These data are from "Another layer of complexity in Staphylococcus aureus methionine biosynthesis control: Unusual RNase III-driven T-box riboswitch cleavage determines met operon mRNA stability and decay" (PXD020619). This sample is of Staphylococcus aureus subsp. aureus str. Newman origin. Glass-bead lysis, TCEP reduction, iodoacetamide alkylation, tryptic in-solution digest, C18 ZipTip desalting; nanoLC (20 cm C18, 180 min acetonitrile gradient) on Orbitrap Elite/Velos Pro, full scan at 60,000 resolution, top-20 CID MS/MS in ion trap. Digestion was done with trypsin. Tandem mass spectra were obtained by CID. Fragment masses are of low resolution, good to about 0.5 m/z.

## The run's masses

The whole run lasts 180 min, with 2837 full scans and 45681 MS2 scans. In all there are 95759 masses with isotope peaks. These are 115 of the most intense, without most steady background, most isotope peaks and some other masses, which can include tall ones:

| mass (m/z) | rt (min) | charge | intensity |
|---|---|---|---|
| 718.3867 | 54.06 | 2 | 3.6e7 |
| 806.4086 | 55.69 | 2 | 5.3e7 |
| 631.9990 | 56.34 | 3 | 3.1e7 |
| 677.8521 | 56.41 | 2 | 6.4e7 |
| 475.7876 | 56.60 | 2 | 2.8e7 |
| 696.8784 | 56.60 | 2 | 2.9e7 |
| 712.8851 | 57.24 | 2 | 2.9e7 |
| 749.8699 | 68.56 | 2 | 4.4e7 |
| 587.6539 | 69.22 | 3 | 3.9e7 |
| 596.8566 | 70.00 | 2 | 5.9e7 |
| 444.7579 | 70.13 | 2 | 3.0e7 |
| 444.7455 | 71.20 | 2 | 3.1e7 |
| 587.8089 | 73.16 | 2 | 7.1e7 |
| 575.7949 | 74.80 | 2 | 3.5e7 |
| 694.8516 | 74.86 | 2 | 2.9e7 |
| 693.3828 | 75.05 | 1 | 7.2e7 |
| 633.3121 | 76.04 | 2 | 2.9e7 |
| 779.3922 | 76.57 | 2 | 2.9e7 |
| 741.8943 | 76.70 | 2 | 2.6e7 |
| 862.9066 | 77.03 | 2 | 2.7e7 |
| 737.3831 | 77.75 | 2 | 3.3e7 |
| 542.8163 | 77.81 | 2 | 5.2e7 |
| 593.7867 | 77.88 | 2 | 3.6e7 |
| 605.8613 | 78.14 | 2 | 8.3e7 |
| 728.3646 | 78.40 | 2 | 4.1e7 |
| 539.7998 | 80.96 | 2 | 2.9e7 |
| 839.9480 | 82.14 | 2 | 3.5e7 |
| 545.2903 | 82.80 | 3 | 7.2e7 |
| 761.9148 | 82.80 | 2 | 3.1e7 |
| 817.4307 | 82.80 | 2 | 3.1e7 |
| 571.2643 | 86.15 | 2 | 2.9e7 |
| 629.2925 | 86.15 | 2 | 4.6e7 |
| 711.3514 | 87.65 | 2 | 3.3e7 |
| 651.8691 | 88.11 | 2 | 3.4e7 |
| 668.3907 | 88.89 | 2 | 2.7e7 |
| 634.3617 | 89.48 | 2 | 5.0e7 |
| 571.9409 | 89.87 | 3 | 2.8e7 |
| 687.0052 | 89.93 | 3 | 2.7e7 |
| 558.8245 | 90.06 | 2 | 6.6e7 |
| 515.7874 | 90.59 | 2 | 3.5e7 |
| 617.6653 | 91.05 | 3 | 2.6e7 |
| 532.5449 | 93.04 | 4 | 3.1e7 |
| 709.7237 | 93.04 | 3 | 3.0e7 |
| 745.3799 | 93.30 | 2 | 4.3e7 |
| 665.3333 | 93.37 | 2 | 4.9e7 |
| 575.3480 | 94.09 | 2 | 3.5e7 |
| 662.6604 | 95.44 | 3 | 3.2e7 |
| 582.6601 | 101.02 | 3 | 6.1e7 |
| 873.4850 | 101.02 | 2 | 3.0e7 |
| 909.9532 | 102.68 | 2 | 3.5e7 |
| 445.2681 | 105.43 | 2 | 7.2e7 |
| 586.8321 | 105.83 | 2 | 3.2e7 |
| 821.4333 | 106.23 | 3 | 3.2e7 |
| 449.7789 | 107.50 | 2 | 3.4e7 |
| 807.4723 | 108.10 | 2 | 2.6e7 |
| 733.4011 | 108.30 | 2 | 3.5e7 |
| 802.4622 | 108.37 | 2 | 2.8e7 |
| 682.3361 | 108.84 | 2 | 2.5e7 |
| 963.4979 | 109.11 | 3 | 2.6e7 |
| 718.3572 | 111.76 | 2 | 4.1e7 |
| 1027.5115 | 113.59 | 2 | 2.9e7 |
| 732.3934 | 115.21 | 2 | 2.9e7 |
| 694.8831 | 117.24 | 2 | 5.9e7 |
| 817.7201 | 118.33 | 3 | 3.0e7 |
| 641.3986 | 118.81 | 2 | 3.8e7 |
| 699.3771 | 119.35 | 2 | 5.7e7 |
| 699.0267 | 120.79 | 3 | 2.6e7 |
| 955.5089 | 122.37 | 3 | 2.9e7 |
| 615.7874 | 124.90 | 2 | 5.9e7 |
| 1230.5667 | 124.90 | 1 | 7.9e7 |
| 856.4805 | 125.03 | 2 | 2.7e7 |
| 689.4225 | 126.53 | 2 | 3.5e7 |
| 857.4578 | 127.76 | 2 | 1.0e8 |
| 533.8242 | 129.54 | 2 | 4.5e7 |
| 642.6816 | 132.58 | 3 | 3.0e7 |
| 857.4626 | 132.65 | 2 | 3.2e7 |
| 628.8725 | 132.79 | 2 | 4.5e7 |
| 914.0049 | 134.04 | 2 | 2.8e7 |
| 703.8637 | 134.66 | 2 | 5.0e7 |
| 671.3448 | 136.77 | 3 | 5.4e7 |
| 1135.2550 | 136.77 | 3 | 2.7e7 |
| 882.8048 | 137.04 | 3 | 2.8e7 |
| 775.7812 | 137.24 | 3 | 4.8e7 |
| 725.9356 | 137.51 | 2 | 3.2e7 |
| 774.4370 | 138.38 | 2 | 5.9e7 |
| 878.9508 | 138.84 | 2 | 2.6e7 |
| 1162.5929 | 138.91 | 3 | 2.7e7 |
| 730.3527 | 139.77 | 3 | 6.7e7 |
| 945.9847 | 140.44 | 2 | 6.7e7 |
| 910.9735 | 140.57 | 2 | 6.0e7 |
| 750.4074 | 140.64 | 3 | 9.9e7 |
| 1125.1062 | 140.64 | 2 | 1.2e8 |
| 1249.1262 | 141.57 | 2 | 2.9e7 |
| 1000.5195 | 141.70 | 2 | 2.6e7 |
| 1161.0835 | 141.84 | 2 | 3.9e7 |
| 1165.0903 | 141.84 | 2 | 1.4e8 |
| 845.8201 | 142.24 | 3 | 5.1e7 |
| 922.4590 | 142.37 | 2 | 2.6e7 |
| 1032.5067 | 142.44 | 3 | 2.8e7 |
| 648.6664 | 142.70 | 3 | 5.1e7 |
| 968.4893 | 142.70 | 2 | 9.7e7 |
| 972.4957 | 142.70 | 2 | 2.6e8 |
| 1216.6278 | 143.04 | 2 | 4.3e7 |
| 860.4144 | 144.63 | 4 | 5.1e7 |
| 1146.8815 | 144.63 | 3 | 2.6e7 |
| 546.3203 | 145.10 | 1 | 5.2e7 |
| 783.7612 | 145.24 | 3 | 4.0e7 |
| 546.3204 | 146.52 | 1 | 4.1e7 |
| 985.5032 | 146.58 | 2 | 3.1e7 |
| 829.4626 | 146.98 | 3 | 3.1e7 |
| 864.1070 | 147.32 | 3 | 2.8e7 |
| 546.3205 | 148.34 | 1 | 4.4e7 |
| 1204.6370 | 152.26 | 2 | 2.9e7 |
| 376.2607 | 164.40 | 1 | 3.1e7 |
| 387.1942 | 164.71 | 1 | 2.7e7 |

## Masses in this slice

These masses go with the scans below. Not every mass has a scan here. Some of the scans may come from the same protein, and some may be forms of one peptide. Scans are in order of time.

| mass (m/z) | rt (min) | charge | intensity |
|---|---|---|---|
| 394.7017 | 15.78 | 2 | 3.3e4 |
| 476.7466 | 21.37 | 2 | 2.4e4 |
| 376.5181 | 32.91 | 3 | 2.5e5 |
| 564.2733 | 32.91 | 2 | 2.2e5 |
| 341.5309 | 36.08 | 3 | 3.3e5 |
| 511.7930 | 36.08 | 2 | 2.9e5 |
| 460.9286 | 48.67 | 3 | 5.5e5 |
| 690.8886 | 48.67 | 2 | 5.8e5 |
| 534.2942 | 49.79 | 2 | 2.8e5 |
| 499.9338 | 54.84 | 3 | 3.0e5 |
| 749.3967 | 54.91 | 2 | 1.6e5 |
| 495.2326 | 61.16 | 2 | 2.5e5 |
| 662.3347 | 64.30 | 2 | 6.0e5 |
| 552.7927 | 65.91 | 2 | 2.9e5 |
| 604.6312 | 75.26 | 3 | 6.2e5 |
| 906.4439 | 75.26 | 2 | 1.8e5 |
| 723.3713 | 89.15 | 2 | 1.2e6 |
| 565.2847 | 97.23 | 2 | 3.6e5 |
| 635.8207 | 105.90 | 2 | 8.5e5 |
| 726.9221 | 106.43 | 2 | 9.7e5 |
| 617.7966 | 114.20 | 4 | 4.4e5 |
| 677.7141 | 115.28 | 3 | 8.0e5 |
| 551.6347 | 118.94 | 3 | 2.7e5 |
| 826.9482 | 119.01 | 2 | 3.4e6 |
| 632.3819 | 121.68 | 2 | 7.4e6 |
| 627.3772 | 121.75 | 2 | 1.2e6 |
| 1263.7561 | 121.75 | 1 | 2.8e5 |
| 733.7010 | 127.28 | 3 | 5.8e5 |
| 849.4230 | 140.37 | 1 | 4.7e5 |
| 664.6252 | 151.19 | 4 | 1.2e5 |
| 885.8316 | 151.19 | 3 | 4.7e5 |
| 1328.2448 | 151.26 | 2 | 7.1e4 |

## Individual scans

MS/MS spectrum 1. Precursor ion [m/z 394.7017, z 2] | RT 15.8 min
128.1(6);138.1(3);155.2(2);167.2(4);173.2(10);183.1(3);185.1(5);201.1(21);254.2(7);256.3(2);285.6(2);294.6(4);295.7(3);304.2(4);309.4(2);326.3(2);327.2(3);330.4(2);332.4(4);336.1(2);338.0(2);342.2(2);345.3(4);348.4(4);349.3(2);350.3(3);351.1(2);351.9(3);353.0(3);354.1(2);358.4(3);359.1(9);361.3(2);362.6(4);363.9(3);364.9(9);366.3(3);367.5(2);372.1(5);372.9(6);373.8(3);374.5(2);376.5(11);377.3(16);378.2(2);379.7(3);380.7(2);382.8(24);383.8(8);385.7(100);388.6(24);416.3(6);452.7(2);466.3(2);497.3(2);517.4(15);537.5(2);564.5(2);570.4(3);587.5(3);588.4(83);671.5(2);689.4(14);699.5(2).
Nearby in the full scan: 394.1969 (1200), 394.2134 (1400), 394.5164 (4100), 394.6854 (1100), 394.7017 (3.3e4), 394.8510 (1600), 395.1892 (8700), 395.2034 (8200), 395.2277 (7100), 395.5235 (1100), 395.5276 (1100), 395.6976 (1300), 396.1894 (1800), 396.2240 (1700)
Match: VTATC(cam)AR(+10)
Posterior probability: 0.99
Competing matches: none found
From: Aspartate-semialdehyde dehydrogenase (asd, A0A0H3KGC8)
Fragment matches: 167.2 is y1-H2O+ | 173.2 is a2+ | 185.1 is y1+ | 201.1 is b2+ | 254.2 is b3-H2O+ | 385.7 is precursor-H2O++ | 416.3 is y3+ | 517.4 is y4+ | 570.4 is y5-H2O+ | 588.4 is y5+ | 671.5 is y6-H2O+ | 689.4 is y6+

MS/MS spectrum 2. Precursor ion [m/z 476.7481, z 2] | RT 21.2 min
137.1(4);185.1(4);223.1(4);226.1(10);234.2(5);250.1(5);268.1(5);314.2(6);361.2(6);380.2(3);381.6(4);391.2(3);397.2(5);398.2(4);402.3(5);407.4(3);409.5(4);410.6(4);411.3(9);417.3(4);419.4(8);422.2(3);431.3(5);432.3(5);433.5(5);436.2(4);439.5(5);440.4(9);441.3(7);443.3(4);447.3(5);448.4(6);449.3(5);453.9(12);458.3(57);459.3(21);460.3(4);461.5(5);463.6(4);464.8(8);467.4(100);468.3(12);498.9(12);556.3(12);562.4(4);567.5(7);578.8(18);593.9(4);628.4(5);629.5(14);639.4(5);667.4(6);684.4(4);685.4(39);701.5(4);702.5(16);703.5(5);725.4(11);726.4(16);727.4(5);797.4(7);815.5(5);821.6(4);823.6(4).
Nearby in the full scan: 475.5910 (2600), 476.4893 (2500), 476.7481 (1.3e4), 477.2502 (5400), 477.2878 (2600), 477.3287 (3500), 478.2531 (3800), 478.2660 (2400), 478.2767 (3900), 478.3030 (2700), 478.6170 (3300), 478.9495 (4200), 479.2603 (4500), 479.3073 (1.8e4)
Match: MK(+8)EIEER(+10)
Posterior probability: 0.99
Competing matches: none found
From: L-threonine dehydratase biosynthetic IlvA (ilvA, Q99SJ1)
Fragment matches: 185.1 is y1+ | 250.1 is b2-H2O+ | 268.1 is b2+ | 314.2 is y2+ | 380.2 is b3-NH3+ | 397.2 is b3+ | 411.3 is y6++ | 443.3 is y3+ | 467.4 is precursor-H2O++ | 556.3 is y4+ | 639.4 is b5+ | 667.4 is y5-H2O+ | 685.4 is y5+ | 821.6 is y6+

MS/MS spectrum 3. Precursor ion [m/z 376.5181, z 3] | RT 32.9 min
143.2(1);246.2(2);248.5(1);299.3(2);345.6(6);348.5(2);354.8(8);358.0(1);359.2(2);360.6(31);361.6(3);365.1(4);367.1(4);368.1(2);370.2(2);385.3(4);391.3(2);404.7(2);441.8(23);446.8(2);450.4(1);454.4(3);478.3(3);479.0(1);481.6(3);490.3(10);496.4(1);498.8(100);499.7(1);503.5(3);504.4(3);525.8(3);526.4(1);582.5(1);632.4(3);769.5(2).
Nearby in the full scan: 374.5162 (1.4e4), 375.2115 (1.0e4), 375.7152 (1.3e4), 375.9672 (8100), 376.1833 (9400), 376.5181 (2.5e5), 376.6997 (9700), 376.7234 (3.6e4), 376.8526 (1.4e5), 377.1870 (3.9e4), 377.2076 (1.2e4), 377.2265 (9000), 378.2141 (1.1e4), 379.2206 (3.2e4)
Match: MNIHEYQGK(+8)
Posterior probability: 0.99
Competing matches: none found
From: Succinate--CoA ligase [ADP-forming] subunit beta (sucC, A6QGE5)
Fragment matches: 246.2 is b2+ | 385.3 is y6++ | 441.8 is y7++ | 496.4 is b4+ | 498.8 is y8++ | 503.5 is y4+ | 632.4 is y5+ | 769.5 is y6+

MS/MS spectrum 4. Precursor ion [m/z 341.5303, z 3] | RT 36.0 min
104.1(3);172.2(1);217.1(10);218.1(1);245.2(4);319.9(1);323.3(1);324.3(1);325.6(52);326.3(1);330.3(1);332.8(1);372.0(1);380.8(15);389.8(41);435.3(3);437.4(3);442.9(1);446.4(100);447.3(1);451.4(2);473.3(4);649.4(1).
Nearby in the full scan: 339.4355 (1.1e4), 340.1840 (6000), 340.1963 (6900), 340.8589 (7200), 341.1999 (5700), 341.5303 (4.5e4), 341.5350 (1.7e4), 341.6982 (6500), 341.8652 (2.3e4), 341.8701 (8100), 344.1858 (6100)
Match: MLETLNR(+10)K(+8)
Posterior probability: 0.98
Competing matches: none found
From: Aspartate-semialdehyde dehydrogenase (asd, A0A0H3KGC8)
Fragment matches: 217.1 is a2+ | 245.2 is b2+ | 325.6 is y5++ | 380.8 is y6-H2O++ | 389.8 is y6++ | 435.3 is y3+ | 437.4 is y7-H2O++ | 446.4 is y7++ | 649.4 is y5+

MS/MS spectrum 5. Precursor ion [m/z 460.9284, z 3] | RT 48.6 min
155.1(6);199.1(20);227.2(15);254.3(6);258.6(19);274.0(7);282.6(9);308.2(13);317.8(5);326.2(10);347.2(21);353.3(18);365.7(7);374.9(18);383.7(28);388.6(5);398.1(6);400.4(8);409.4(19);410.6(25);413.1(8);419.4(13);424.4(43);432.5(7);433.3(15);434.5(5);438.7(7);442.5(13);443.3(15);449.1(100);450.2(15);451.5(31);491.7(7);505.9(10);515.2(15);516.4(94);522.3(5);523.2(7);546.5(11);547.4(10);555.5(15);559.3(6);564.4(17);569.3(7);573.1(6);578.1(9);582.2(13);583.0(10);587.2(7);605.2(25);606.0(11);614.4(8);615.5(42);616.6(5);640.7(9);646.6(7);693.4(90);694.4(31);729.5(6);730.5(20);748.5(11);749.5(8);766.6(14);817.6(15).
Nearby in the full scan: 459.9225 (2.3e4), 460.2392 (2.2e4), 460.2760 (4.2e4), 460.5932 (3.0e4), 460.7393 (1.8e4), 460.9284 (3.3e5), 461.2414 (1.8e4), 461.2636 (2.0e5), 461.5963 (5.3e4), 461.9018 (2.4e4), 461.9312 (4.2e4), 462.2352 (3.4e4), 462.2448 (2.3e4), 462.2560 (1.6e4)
Match: AK(+8)ELNSDVYVVK(+8)
Posterior probability: 0.99
Competing matches: none found
From: Succinate--CoA ligase [ADP-forming] subunit beta (sucC, A6QGE5)
Fragment matches: 155.1 is y1+ | 254.3 is y2+ | 308.2 is y5++ | 326.2 is b6++ | 353.3 is y3+ | 365.7 is y6++ | 374.9 is b7-H2O++ | 383.7 is b7++ | 400.4 is y7-H2O++ | 409.4 is y7++ | 424.4 is b8-H2O++ | 433.3 is b8++ or b4-NH3+ | 505.9 is b9-H2O++ | 516.4 is y4+ | 546.5 is b5-H2O+ | 555.5 is b10-H2O++ | 564.4 is b5+ | 615.5 is y5+ | 616.6 is y5+ iso1 | 646.6 is y11-H2O++ | 730.5 is y6+ | 766.6 is b7+ | 817.6 is y7+

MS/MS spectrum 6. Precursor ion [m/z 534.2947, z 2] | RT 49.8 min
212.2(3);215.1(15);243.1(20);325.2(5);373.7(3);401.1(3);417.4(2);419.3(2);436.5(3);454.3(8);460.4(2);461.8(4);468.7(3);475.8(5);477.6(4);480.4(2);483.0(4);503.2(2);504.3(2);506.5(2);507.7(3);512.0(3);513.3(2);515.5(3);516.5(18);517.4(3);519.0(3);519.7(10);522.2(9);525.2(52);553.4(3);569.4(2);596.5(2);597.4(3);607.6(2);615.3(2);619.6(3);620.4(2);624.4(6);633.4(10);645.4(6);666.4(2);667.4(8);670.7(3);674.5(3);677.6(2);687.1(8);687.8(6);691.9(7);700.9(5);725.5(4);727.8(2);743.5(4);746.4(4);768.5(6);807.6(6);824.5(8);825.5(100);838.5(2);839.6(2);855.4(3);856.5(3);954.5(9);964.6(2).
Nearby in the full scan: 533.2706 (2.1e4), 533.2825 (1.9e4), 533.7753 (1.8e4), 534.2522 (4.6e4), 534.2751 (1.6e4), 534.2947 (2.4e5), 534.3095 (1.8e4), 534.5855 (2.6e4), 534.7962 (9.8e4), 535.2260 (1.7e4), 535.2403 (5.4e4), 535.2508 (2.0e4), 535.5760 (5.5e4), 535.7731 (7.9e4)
Match: LEGTNVELGK(+8)
Posterior probability: 0.99
Competing matches: none found
From: Succinate--CoA ligase [ADP-forming] subunit beta (sucC, A6QGE5)
Fragment matches: 212.2 is y2+ | 215.1 is a2+ | 243.1 is b2+ | 325.2 is y3+ | 454.3 is y4+ | 525.2 is precursor-H2O++ | 553.4 is y5+ | 597.4 is b6-NH3+ | 667.4 is y6+ | 743.5 is b7+ | 768.5 is y7+ | 825.5 is y8+ | 838.5 is b8-H2O+ | 856.5 is b8+ | 954.5 is y9+

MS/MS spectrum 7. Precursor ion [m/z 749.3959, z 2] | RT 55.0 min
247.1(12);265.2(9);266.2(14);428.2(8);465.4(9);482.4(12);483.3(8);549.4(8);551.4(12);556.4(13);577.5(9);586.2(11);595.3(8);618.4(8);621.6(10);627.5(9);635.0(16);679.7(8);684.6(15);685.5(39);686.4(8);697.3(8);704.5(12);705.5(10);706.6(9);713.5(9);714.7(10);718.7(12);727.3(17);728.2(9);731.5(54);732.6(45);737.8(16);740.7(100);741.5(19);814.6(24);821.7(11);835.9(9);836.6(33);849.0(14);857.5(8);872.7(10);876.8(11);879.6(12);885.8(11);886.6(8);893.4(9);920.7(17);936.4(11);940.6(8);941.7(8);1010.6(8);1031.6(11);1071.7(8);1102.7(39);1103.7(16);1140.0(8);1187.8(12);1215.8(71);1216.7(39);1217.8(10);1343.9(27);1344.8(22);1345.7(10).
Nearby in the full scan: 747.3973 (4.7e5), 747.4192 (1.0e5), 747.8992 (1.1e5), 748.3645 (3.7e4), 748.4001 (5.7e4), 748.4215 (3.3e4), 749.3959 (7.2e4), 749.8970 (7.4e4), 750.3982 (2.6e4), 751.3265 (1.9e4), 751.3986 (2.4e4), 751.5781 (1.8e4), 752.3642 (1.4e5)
Match: R(+10)LYIEEGC(cam)AIQK(+8)
Posterior probability: 0.99
Competing matches: none found
From: Succinate--CoA ligase [ADP-forming] subunit beta (sucC, A6QGE5)
Fragment matches: 265.2 is y2-H2O+ | 556.4 is b4+ | 627.5 is y5+ | 684.6 is y6+ | 685.5 is b5+ | 686.4 is b5+ iso1 | 740.7 is precursor-H2O++ | 814.6 is b6+ | 1031.6 is b8+ | 1102.7 is b9+ | 1103.7 is b9+ iso1 | 1215.8 is b10+ | 1216.7 is b10+ iso1 | 1343.9 is b11+ | 1344.8 is b11+ iso1

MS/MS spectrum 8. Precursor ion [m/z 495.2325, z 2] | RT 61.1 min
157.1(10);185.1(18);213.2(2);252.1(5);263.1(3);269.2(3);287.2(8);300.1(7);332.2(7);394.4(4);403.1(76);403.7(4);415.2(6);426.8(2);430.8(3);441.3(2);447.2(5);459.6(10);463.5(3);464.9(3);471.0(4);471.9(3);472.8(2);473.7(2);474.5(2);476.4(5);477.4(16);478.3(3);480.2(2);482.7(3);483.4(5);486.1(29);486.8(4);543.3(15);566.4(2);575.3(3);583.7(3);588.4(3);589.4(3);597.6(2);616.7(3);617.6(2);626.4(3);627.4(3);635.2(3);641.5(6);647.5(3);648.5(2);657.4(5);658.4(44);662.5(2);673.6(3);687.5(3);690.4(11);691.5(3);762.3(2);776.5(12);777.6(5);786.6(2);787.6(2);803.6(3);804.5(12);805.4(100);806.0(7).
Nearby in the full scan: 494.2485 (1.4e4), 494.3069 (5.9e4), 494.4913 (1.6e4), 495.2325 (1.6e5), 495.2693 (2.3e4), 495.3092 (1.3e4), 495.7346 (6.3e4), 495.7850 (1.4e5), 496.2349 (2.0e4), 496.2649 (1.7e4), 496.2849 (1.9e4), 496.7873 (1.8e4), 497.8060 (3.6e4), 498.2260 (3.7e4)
Match: ALFDQDDR(+10)
Posterior probability: 0.99
Competing matches: none found
From: Aspartate-semialdehyde dehydrogenase (asd, A0A0H3KGC8)
Fragment matches: 157.1 is a2+ | 185.1 is y1+ or b2+ | 300.1 is y2+ | 332.2 is b3+ | 403.1 is y6++ | 415.2 is y3+ | 447.2 is b4+ | 459.6 is y7++ | 486.1 is precursor-H2O++ | 543.3 is y4+ | 575.3 is b5+ | 658.4 is y5+ | 690.4 is b6+ | 691.5 is b6+ iso1 | 805.4 is y6+

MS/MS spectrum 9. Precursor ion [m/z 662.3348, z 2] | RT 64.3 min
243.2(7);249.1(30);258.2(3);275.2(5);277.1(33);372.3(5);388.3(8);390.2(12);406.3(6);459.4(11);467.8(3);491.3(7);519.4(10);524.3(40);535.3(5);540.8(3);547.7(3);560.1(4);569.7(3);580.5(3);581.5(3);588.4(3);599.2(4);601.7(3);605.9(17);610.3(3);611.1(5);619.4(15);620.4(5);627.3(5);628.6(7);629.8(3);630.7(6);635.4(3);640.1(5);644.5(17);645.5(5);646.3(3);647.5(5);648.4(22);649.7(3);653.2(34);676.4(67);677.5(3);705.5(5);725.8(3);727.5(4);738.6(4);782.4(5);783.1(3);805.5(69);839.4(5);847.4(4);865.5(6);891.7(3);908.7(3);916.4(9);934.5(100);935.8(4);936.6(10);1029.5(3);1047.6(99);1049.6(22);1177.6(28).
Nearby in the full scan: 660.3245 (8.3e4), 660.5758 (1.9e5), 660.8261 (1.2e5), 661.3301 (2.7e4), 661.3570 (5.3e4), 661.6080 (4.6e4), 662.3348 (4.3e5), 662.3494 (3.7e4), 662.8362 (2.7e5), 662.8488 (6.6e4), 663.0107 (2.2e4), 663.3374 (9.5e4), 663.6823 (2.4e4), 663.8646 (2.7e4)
Match: LYIEEGC(cam)AIQK
Posterior probability: 0.99
Competing matches: none found
From: Succinate--CoA ligase [ADP-forming] subunit beta (sucC, A6QGE5)
Fragment matches: 249.1 is a2+ | 258.2 is y2-NH3+ | 275.2 is y2+ | 277.1 is b2+ | 372.3 is b3-H2O+ | 388.3 is y3+ | 390.2 is b3+ | 459.4 is y4+ | 467.8 is y8++ | 491.3 is a4+ | 519.4 is b4+ | 524.3 is y9++ | 605.9 is y10++ | 619.4 is y5+ | 648.4 is b5+ | 653.2 is precursor-H2O++ | 676.4 is y6+ | 705.5 is b6+ | 805.5 is y7+ | 865.5 is b7+ | 916.4 is y8-H2O+ | 934.5 is y8+ | 936.6 is b8+ | 1047.6 is y9+ | 1049.6 is b9+ | 1177.6 is b10+

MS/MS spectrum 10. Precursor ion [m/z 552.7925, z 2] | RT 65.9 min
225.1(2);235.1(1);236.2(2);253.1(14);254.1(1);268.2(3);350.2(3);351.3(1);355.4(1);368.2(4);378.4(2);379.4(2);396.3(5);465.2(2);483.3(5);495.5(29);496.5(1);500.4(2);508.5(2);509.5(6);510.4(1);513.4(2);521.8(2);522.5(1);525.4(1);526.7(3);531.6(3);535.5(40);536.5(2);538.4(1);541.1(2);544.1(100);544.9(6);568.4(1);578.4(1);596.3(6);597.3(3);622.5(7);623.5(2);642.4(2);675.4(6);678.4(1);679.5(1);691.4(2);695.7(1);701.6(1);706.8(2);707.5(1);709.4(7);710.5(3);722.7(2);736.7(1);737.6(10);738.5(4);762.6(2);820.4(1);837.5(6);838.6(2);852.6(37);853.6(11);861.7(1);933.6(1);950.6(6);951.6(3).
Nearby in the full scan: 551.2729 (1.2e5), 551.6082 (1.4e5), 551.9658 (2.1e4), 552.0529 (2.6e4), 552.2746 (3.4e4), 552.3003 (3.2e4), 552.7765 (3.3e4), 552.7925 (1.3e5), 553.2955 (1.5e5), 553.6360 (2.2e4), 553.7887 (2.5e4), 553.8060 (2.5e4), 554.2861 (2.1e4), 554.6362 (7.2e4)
Match: DHDDLIQLK(+8)
Posterior probability: 0.99
Competing matches: none found
From: L-threonine dehydratase biosynthetic IlvA (ilvA, Q99SJ1)
Fragment matches: 236.2 is b2-NH3+ | 253.1 is b2+ | 268.2 is y2+ | 350.2 is b3-H2O+ | 368.2 is b3+ | 378.4 is y3-H2O+ | 396.3 is y3+ | 483.3 is b4+ | 495.5 is y8++ | 509.5 is y4+ | 510.4 is y4+ iso1 | 544.1 is precursor-H2O++ | 596.3 is b5+ | 622.5 is y5+ | 623.5 is y5+ iso1 | 691.4 is b6-H2O+ | 709.4 is b6+ | 710.5 is b6+ iso1 | 737.6 is y6+ | 738.5 is y6+ iso1 | 837.5 is b7+ | 838.6 is b7+ iso1 | 852.6 is y7+ | 853.6 is y7+ iso1 | 950.6 is b8+ | 951.6 is b8+ iso1

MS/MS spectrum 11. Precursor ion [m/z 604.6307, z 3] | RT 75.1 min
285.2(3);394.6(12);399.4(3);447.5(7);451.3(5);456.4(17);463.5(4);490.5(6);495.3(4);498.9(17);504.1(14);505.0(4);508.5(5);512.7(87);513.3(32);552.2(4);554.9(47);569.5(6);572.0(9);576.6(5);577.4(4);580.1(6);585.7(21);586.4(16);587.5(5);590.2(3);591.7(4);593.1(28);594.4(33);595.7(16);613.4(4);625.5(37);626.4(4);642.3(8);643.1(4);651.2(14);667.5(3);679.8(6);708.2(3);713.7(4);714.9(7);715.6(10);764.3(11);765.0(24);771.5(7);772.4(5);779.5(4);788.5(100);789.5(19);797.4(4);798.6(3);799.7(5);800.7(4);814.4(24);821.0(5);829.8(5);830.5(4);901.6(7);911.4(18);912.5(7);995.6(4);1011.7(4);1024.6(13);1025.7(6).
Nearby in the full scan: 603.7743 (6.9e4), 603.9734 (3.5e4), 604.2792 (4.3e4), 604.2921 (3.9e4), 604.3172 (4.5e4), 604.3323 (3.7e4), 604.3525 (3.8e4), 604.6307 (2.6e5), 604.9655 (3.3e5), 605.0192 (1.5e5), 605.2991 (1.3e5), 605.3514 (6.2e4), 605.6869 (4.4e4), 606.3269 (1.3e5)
Match: VNHFDPSNIYINENK(+8)
Posterior probability: 0.99
Competing matches: none found
From: L-threonine dehydratase biosynthetic IlvA (ilvA, Q99SJ1)
Fragment matches: 399.4 is b7++ | 456.4 is b8++ | 495.3 is y4-NH3+ | 504.1 is b9-H2O++ | 508.5 is y8++ | 512.7 is b9++ | 572.0 is y14+++ | 594.4 is b10++ | 613.4 is b5+ | 625.5 is y5+ | 626.4 is y5+ iso1 | 651.2 is b11++ | 779.5 is b7-H2O+ | 788.5 is y6+ | 789.5 is y6+ iso1 | 797.4 is b7+ | 901.6 is y7+ | 911.4 is b8+ | 912.5 is b8+ iso1 | 1024.6 is b9+ | 1025.7 is b9+ iso1

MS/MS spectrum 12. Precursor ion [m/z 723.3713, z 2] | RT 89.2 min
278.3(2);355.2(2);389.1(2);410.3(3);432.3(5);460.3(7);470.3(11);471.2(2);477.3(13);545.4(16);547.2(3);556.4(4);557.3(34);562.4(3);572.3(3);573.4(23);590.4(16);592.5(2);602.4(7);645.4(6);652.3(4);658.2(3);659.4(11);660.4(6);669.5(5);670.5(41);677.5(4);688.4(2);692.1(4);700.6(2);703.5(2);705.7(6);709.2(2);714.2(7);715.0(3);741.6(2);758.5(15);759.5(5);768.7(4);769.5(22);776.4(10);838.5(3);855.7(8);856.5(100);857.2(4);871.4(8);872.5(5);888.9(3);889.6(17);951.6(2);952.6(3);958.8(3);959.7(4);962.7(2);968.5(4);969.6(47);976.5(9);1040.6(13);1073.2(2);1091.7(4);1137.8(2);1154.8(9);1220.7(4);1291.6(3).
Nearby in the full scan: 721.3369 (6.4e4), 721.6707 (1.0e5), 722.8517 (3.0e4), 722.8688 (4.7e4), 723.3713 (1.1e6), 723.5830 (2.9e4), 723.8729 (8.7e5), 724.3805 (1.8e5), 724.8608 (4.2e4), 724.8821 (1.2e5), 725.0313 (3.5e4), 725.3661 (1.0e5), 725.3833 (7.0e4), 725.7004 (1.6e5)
Match: GAYNAISVLSDEAK(+8)
Posterior probability: 0.99
Competing matches: none found
From: L-threonine dehydratase biosynthetic IlvA (ilvA, Q99SJ1)
Fragment matches: 355.2 is y3+ | 389.1 is b4-NH3+ | 460.3 is b5-NH3+ | 470.3 is y4+ | 471.2 is y4+ iso1 | 477.3 is b5+ | 557.3 is y5+ | 562.4 is a6+ | 572.3 is b6-H2O+ | 573.4 is b6-NH3+ | 590.4 is b6+ | 659.4 is b7-H2O+ or y12++ | 670.5 is y6+ | 677.5 is b7+ | 758.5 is b8-H2O+ | 769.5 is y7+ | 776.4 is b8+ | 838.5 is y8-H2O+ | 856.5 is y8+ | 871.4 is b9-H2O+ | 889.6 is b9+ | 951.6 is y9-H2O+ | 952.6 is y9-NH3+ | 969.6 is y9+ | 976.5 is b10+ | 1040.6 is y10+ | 1091.7 is b11+ | 1154.8 is y11+ | 1220.7 is b12+ | 1291.6 is b13+

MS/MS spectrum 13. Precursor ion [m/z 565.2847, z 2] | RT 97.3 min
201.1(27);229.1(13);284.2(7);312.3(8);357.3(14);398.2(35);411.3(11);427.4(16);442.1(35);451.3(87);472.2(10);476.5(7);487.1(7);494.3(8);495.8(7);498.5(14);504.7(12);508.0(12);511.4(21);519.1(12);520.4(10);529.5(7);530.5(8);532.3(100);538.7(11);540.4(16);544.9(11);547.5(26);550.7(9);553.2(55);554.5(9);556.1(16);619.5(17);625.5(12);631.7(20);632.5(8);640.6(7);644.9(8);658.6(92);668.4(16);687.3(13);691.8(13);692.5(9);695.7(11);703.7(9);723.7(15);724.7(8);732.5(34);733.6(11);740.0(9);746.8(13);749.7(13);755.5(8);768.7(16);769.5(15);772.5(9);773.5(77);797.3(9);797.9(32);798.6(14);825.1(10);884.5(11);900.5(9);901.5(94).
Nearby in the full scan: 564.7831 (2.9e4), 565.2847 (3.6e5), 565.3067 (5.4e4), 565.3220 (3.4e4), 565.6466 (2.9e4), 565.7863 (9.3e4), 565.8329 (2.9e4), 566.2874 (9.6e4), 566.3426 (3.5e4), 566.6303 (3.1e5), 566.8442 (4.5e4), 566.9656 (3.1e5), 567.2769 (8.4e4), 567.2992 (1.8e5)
Match: DIQDFINEK(+8)
Posterior probability: 0.99
Competing matches: none found
From: Lipoprotein (NWMN_0782, A0A0H3K6X5)
Fragment matches: 229.1 is b2+ | 284.2 is y2+ | 357.3 is b3+ | 398.2 is y3+ | 451.3 is y7++ | 472.2 is b4+ | 508.0 is y8++ | 511.4 is y4+ | 619.5 is b5+ | 640.6 is y5-H2O+ | 658.6 is y5+ | 732.5 is b6+ | 733.6 is b6+ iso1 | 755.5 is y6-H2O+ | 773.5 is y6+ | 884.5 is y7-NH3+ | 901.5 is y7+

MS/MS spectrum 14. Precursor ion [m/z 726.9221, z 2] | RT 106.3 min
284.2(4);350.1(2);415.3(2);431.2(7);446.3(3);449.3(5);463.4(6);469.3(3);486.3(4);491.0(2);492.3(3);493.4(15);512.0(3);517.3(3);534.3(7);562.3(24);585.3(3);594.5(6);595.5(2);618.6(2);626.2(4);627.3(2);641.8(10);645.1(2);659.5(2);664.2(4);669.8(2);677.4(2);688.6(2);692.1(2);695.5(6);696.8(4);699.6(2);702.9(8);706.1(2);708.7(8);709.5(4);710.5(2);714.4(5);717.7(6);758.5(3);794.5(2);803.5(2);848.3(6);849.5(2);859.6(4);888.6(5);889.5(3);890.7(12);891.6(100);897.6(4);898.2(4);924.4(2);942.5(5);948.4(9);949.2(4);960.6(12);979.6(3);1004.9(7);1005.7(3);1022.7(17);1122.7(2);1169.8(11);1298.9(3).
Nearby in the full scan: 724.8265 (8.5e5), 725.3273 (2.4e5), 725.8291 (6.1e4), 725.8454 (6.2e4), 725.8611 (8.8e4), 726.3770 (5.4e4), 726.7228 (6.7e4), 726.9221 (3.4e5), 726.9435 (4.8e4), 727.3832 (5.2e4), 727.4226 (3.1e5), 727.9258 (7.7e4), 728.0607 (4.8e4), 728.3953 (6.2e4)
Match: AVIFMPVTTPLQK(+8)
Posterior probability: 0.99
Competing matches: none found
From: L-threonine dehydratase biosynthetic IlvA (ilvA, Q99SJ1)
Fragment matches: 284.2 is b3+ | 446.3 is y8++ | 493.4 is y4+ | 512.0 is y9++ | 562.3 is b5+ | 594.5 is y5+ | 595.5 is y5+ iso1 | 641.8 is y11++ | 695.5 is y6+ | 758.5 is b7+ | 859.6 is b8+ | 891.6 is y8+ | 942.5 is b9-H2O+ | 960.6 is b9+ | 1022.7 is y9+ | 1169.8 is y10+ | 1298.9 is b12+

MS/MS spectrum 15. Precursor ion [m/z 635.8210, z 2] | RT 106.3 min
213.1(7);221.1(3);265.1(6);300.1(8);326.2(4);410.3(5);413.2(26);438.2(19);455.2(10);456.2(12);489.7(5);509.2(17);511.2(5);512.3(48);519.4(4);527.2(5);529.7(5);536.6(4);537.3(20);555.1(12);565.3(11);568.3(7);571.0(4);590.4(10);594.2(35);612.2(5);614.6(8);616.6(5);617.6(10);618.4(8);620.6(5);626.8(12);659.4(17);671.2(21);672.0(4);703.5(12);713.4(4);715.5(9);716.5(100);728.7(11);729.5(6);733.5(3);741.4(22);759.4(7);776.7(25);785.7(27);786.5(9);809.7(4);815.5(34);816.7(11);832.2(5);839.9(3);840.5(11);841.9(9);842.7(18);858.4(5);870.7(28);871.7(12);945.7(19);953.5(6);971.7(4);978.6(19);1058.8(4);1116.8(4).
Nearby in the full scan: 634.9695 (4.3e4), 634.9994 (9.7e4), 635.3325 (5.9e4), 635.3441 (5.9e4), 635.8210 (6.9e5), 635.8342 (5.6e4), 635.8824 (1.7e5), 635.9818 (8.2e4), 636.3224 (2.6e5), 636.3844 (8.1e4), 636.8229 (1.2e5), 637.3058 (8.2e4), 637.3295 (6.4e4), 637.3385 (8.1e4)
Match: EYYVGFVIDR(+10)
Posterior probability: 0.99
Competing matches: none found
From: Succinate--CoA ligase [ADP-forming] subunit beta (sucC, A6QGE5)
Fragment matches: 300.1 is y2+ | 413.2 is y3+ | 438.2 is b3-H2O+ | 456.2 is b3+ | 489.7 is y8++ | 512.3 is y4+ | 527.2 is a4+ | 537.3 is b4-H2O+ | 594.2 is b5-H2O+ | 612.2 is b5+ | 626.8 is precursor-H2O++ | 659.4 is y5+ | 716.5 is y6+ | 741.4 is b6-H2O+ | 759.4 is b6+ | 815.5 is y7+ | 816.7 is y7+ iso1 | 858.4 is b7+ | 953.5 is b8-H2O+ | 978.6 is y8+

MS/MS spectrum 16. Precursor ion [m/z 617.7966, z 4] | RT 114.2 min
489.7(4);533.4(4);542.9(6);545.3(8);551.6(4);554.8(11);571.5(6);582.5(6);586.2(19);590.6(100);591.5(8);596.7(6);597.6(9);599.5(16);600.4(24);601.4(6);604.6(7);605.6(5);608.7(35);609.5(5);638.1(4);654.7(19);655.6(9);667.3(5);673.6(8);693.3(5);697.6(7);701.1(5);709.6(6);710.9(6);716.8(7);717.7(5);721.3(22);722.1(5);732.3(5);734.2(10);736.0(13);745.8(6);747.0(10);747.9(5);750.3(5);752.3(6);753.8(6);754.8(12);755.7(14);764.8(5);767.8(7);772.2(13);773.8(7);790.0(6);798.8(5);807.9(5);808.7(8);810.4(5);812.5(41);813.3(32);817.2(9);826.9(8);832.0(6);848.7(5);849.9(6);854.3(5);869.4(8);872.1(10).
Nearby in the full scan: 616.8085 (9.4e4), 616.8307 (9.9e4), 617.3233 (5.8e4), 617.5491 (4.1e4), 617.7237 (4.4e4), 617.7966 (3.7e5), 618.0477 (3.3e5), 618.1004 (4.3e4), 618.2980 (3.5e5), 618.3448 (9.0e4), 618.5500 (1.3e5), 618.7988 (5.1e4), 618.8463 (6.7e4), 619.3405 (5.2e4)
Match: not identified

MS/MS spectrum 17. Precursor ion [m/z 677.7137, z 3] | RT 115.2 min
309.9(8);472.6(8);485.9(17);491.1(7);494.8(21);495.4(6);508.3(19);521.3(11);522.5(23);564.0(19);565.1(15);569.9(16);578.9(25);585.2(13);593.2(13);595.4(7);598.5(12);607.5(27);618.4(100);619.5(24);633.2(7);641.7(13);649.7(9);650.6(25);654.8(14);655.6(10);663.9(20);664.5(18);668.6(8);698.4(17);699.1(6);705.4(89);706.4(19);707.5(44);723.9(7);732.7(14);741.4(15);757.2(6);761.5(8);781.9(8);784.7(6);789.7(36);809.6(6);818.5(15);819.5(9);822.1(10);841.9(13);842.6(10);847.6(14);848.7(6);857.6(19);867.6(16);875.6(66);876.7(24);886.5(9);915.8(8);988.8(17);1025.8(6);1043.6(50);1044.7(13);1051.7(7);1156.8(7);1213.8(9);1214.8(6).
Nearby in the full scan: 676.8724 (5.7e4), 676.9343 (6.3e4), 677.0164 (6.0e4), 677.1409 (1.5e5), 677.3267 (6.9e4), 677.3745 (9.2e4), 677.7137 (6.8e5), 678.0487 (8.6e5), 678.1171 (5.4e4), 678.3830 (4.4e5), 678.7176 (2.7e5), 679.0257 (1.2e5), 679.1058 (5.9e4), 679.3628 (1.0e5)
Match: IFKETIDPVIGLSPFQAR
Posterior probability: 0.99
Competing matches: none found
From: Succinate--CoA ligase [ADP-forming] subunit beta (sucC, A6QGE5)
Fragment matches: 309.9 is y5++ | 485.9 is y9-H2O++ | 494.8 is y9++ | 521.3 is y4+ | 522.5 is b9++ | 569.9 is b10-H2O++ | 578.9 is b10++ | 593.2 is y11++ | 598.5 is b11-H2O++ | 607.5 is b11++ | 618.4 is y5+ | 650.6 is y12++ | 663.9 is b12++ | 705.4 is y6+ | 706.4 is y6+ iso1 | 818.5 is y7+ | 819.5 is y7+ iso1 | 822.1 is y15++ | 847.6 is b7+ | 848.7 is b7+ iso1 | 875.6 is y8+ | 876.7 is y8+ iso1 | 1043.6 is b9+ | 1044.7 is b9+ iso1 | 1156.8 is b10+ | 1213.8 is b11+ | 1214.8 is b11+ iso1

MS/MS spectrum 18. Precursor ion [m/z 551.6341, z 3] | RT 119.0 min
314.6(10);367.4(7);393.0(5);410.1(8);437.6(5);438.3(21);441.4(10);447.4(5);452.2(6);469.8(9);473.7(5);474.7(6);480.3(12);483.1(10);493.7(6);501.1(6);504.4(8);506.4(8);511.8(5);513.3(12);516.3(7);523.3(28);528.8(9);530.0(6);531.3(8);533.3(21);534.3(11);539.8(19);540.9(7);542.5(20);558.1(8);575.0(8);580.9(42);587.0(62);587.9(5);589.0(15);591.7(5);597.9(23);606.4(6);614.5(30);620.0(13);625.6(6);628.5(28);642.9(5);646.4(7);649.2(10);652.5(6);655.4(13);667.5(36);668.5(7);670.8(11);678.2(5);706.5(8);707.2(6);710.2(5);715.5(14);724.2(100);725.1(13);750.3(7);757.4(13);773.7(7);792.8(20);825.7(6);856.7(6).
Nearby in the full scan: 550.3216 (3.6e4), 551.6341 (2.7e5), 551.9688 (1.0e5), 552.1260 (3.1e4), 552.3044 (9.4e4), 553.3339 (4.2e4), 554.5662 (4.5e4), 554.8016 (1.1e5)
Match: ETIDPVIGLSPFQAR(+10)
Posterior probability: 0.65
Competing matches: none found
From: Succinate--CoA ligase [ADP-forming] subunit beta (sucC, A6QGE5), if the peptide is right
Fragment matches: 441.4 is b4-H2O+ | 469.8 is b9++ | 513.3 is b10++ or y4-H2O+ | 531.3 is y4+ | 597.9 is y11++ | 628.5 is y5+ | 655.4 is b6+ or y12++ | 715.5 is y6+

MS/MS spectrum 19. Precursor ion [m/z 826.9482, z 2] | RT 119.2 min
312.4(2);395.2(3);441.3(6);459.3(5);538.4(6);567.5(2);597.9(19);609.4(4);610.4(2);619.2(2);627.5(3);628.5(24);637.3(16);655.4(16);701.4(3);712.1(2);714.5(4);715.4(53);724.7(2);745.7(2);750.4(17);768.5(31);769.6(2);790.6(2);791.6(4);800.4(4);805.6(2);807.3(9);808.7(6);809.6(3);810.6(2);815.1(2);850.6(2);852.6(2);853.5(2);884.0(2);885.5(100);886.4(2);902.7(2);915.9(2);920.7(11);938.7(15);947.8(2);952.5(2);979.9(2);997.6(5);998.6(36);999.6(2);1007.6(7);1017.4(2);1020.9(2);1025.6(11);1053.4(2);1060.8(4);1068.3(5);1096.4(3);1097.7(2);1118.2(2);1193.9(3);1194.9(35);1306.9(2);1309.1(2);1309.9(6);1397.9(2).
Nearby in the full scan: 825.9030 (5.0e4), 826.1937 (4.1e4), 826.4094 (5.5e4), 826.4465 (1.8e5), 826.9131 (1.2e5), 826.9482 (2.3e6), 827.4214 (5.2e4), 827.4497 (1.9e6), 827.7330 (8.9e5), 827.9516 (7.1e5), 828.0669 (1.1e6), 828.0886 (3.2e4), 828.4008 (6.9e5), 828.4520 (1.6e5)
Match: ETIDPVIGLSPFQAR(+10)
Posterior probability: 0.99
Competing matches: none found
From: Succinate--CoA ligase [ADP-forming] subunit beta (sucC, A6QGE5)
Fragment matches: 441.3 is b4-H2O+ | 459.3 is b4+ | 538.4 is b5-H2O+ | 597.9 is y11++ | 627.5 is a6+ | 628.5 is y5+ | 637.3 is b6-H2O+ | 655.4 is b6+ | 712.1 is y13++ | 715.4 is y6+ | 750.4 is b7-H2O+ | 768.5 is b7+ | 769.6 is b7+ iso1 | 885.5 is y8+ | 886.4 is y8+ iso1 | 920.7 is b9-H2O+ | 938.7 is b9+ | 997.6 is a10+ | 998.6 is y9+ | 999.6 is y9+ iso1 | 1007.6 is b10-H2O+ | 1025.6 is b10+ | 1097.7 is y10+ | 1194.9 is y11+ | 1309.9 is y12+ | 1397.9 is b13+

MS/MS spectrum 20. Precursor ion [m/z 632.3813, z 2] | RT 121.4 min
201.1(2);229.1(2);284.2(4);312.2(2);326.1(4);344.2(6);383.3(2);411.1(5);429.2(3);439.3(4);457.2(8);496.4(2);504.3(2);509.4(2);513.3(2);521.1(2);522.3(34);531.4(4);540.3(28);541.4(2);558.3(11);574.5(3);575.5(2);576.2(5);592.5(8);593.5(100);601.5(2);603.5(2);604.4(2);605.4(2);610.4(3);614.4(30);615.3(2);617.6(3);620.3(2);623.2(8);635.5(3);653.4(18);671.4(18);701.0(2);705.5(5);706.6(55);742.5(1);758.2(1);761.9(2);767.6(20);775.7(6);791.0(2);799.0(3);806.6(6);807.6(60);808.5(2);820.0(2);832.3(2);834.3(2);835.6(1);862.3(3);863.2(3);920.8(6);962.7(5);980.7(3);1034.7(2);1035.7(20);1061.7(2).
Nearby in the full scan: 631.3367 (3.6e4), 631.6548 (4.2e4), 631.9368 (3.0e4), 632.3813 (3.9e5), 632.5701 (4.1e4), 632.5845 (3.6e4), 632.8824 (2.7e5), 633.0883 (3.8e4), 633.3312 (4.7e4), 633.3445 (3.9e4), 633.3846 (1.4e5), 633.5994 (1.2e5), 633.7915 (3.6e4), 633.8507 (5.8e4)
Match: EVDLTLPLVVR(+10)
Posterior probability: 0.99
Competing matches: none found
From: Succinate--CoA ligase [ADP-forming] subunit beta (sucC, A6QGE5)
Fragment matches: 201.1 is a2+ | 229.1 is b2+ | 284.2 is y2+ | 344.2 is b3+ | 383.3 is y3+ | 429.2 is a4+ | 439.3 is b4-H2O+ | 457.2 is b4+ | 496.4 is y4+ | 540.3 is b5-H2O+ | 541.4 is b5-H2O+ iso1 | 558.3 is b5+ | 593.5 is y5+ | 653.4 is b6-H2O+ | 671.4 is b6+ | 706.6 is y6+ | 807.6 is y7+ | 808.5 is y7+ iso1 | 920.8 is y8+ | 962.7 is b9-H2O+ | 980.7 is b9+ | 1035.7 is y9+ | 1061.7 is b10-H2O+

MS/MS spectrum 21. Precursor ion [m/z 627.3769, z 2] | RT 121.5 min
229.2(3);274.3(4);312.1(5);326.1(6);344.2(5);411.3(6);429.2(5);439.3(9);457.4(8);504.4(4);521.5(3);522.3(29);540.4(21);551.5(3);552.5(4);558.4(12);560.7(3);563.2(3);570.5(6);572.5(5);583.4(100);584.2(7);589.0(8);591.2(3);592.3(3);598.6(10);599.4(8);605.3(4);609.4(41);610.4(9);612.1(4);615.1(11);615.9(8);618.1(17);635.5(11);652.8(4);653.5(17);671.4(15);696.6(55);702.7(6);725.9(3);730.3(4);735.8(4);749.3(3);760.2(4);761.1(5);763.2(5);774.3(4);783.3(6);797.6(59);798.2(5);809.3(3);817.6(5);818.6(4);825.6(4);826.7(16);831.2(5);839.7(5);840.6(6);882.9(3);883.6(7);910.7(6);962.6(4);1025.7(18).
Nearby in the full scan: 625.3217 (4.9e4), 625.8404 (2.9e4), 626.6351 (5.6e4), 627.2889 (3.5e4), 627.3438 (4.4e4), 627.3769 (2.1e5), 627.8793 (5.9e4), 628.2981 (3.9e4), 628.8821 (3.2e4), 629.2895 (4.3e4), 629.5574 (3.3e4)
Compared with scan 20, the neutral mass is about 10.01 Da lighter. Recurring here: that scan's b2+, b3+, b4+, b5+ and b6+. Shifted by that mass: scan 20's y2+ to 274.3, y5+ to 583.4, y6+ to 696.6, y7+ to 797.6, y8+ to 910.7.
Match: EVDLTLPLVVR
Posterior probability: 0.99
Competing matches: none found
From: Succinate--CoA ligase [ADP-forming] subunit beta (sucC, A6QGE5)
Fragment matches: 229.2 is b2+ | 274.3 is y2+ | 326.1 is b3-H2O+ | 344.2 is b3+ | 439.3 is b4-H2O+ | 457.4 is b4+ | 540.4 is b5-H2O+ | 558.4 is b5+ | 583.4 is y5+ | 584.2 is y5+ iso1 | 653.5 is b6-H2O+ | 671.4 is b6+ | 696.6 is y6+ | 797.6 is y7+ | 910.7 is y8+ | 962.6 is b9-H2O+ | 1025.7 is y9+

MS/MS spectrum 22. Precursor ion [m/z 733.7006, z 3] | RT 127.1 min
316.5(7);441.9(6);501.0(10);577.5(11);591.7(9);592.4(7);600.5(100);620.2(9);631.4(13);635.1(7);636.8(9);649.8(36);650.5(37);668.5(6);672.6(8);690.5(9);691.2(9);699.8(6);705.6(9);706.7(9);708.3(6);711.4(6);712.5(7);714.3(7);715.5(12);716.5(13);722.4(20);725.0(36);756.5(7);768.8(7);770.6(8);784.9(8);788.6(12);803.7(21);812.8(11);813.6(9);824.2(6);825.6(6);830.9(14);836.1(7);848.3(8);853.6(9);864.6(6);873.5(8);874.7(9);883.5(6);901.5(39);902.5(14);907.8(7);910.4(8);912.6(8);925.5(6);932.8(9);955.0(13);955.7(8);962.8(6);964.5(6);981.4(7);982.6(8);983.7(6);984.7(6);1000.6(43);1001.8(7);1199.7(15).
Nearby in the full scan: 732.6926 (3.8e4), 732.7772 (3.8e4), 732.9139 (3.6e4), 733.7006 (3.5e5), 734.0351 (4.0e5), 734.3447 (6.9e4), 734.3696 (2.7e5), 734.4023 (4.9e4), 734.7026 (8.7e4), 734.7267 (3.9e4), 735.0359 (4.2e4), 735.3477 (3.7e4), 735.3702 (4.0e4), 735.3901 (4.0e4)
Match: MAEDIDLIVPEVNEPTFTR(+10)
Posterior probability: 0.80
Competing matches: none found
From: Aspartate-semialdehyde dehydrogenase (asd, A0A0H3KGC8), if the peptide is right
Fragment matches: 501.0 is b9++ | 600.5 is y10++ | 631.4 is y5+ | 649.8 is y11++ | 706.7 is y12++ | 711.4 is b13-H2O++ | 784.9 is b14++ | 788.6 is b7+ | 873.5 is a8+ | 874.7 is y7+ | 883.5 is b8-H2O+ | 901.5 is b8+ | 902.5 is b8+ iso1 | 982.6 is b9-H2O+ | 983.7 is b9-H2O+ iso1 | 1000.6 is b9+ | 1001.8 is b9+ iso1 | 1199.7 is y10+

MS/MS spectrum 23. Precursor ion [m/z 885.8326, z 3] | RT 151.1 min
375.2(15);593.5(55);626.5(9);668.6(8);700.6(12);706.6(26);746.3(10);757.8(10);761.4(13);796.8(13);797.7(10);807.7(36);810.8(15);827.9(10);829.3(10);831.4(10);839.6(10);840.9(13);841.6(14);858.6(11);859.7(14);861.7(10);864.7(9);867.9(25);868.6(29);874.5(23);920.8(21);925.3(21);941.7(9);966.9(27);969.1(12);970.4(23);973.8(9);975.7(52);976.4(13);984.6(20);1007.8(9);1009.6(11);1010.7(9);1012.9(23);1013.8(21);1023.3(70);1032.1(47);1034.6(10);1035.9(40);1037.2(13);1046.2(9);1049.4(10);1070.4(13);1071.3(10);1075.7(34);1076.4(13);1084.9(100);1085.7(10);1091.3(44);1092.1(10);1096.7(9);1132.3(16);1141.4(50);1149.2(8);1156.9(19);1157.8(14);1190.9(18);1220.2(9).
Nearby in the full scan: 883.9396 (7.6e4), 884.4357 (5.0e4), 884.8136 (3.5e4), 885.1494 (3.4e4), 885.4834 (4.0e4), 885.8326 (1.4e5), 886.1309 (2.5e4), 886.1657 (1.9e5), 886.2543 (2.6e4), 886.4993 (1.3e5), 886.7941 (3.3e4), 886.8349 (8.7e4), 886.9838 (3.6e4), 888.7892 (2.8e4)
Against scan 20, the neutral mass is about 1391.73 Da heavier. The peaks in common include scan 20's y5+, y6+, y7+, y8+ and y9+.
Match: C(cam)DVIAEGIVEAVK(+8)EVDLTLPLVVR(+10)
Posterior probability: 0.99
Competing matches: none found
From: Succinate--CoA ligase [ADP-forming] subunit beta (sucC, A6QGE5)
Fragment matches: 375.2 is b3+ | 593.5 is y5+ | 700.6 is y12++ | 706.6 is y6+ | 761.4 is b14++ or y21+++ | 807.7 is y7+ | 858.6 is b8+ | 859.7 is b16-H2O++ | 868.6 is b16++ | 920.8 is y8+ | 925.3 is b17++ | 975.7 is b18++ | 984.6 is y18++ | 1023.3 is b19-H2O++ | 1032.1 is b19++ | 1035.9 is y9+ | 1049.4 is y19++ | 1075.7 is y20-H2O++ | 1084.9 is y20++ | 1141.4 is y21++ | 1190.9 is y22++

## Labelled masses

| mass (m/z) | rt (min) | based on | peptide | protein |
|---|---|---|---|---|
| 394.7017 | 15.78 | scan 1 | VTATC(cam)AR(+10) | asd |
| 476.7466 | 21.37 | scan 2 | MK(+8)EIEER(+10) | ilvA |
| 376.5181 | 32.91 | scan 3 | MNIHEYQGK(+8) | sucC |
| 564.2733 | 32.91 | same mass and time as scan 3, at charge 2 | MNIHEYQGK(+8) | sucC |
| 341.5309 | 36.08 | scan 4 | MLETLNR(+10)K(+8) | asd |
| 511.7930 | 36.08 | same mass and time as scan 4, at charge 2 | MLETLNR(+10)K(+8) | asd |
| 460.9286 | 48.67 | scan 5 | AK(+8)ELNSDVYVVK(+8) | sucC |
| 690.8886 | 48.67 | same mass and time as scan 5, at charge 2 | AK(+8)ELNSDVYVVK(+8) | sucC |
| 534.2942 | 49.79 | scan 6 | LEGTNVELGK(+8) | sucC |
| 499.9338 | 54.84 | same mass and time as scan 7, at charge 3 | R(+10)LYIEEGC(cam)AIQK(+8) | sucC |
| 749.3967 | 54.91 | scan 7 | R(+10)LYIEEGC(cam)AIQK(+8) | sucC |
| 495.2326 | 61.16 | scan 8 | ALFDQDDR(+10) | asd |
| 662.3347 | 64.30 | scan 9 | LYIEEGC(cam)AIQK | sucC |
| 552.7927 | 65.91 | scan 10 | DHDDLIQLK(+8) | ilvA |
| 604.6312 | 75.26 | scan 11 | VNHFDPSNIYINENK(+8) | ilvA |
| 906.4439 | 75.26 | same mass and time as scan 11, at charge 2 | VNHFDPSNIYINENK(+8) | ilvA |
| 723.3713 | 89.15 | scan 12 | GAYNAISVLSDEAK(+8) | ilvA |
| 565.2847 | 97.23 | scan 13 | DIQDFINEK(+8) | Lipoprotein (A0A0H3K6X5) |
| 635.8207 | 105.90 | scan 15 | EYYVGFVIDR(+10) | sucC |
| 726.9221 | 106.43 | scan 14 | AVIFMPVTTPLQK(+8) | ilvA |
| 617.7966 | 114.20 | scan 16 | unassigned | - |
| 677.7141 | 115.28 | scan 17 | IFKETIDPVIGLSPFQAR | sucC |
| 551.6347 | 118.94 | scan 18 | ETIDPVIGLSPFQAR(+10) (uncertain) | sucC, if the peptide is right |
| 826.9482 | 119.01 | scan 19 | ETIDPVIGLSPFQAR(+10) | sucC |
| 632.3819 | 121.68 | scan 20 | EVDLTLPLVVR(+10) | sucC |
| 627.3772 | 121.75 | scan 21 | EVDLTLPLVVR | sucC |
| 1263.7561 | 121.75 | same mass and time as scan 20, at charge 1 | EVDLTLPLVVR(+10) | sucC |
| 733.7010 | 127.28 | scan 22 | MAEDIDLIVPEVNEPTFTR(+10) (uncertain) | asd, if the peptide is right |
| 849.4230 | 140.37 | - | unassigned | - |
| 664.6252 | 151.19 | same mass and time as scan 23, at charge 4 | C(cam)DVIAEGIVEAVK(+8)EVDLTLPLVVR(+10) | sucC |
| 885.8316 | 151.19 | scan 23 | C(cam)DVIAEGIVEAVK(+8)EVDLTLPLVVR(+10) | sucC |
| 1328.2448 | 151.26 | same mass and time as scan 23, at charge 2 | C(cam)DVIAEGIVEAVK(+8)EVDLTLPLVVR(+10) | sucC |

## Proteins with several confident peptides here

- Scans 1, 4 and 8: 3 peptides of Aspartate-semialdehyde dehydrogenase (asd, A0A0H3KGC8). These scans cover residues 17-24, 220-226 and 252-259 of its 329 residues. Scan 22 may belong here too.
- Scans 2, 10, 11, 12 and 14: 5 peptides of L-threonine dehydratase biosynthetic IlvA (ilvA, Q99SJ1). These scans cover residues 59-72, 99-111, 324-330, 390-398 and 401-415 of its 422 residues.
- Scans 3, 5, 6, 7, 9, 15, 17, 19, 20, 21 and 23: 10 peptides of Succinate--CoA ligase [ADP-forming] subunit beta (sucC, A6QGE5). These scans cover residues 1-9, 35-46, 95-116, 144-161 and 325-358 of its 388 residues. Scan 18 may belong here too.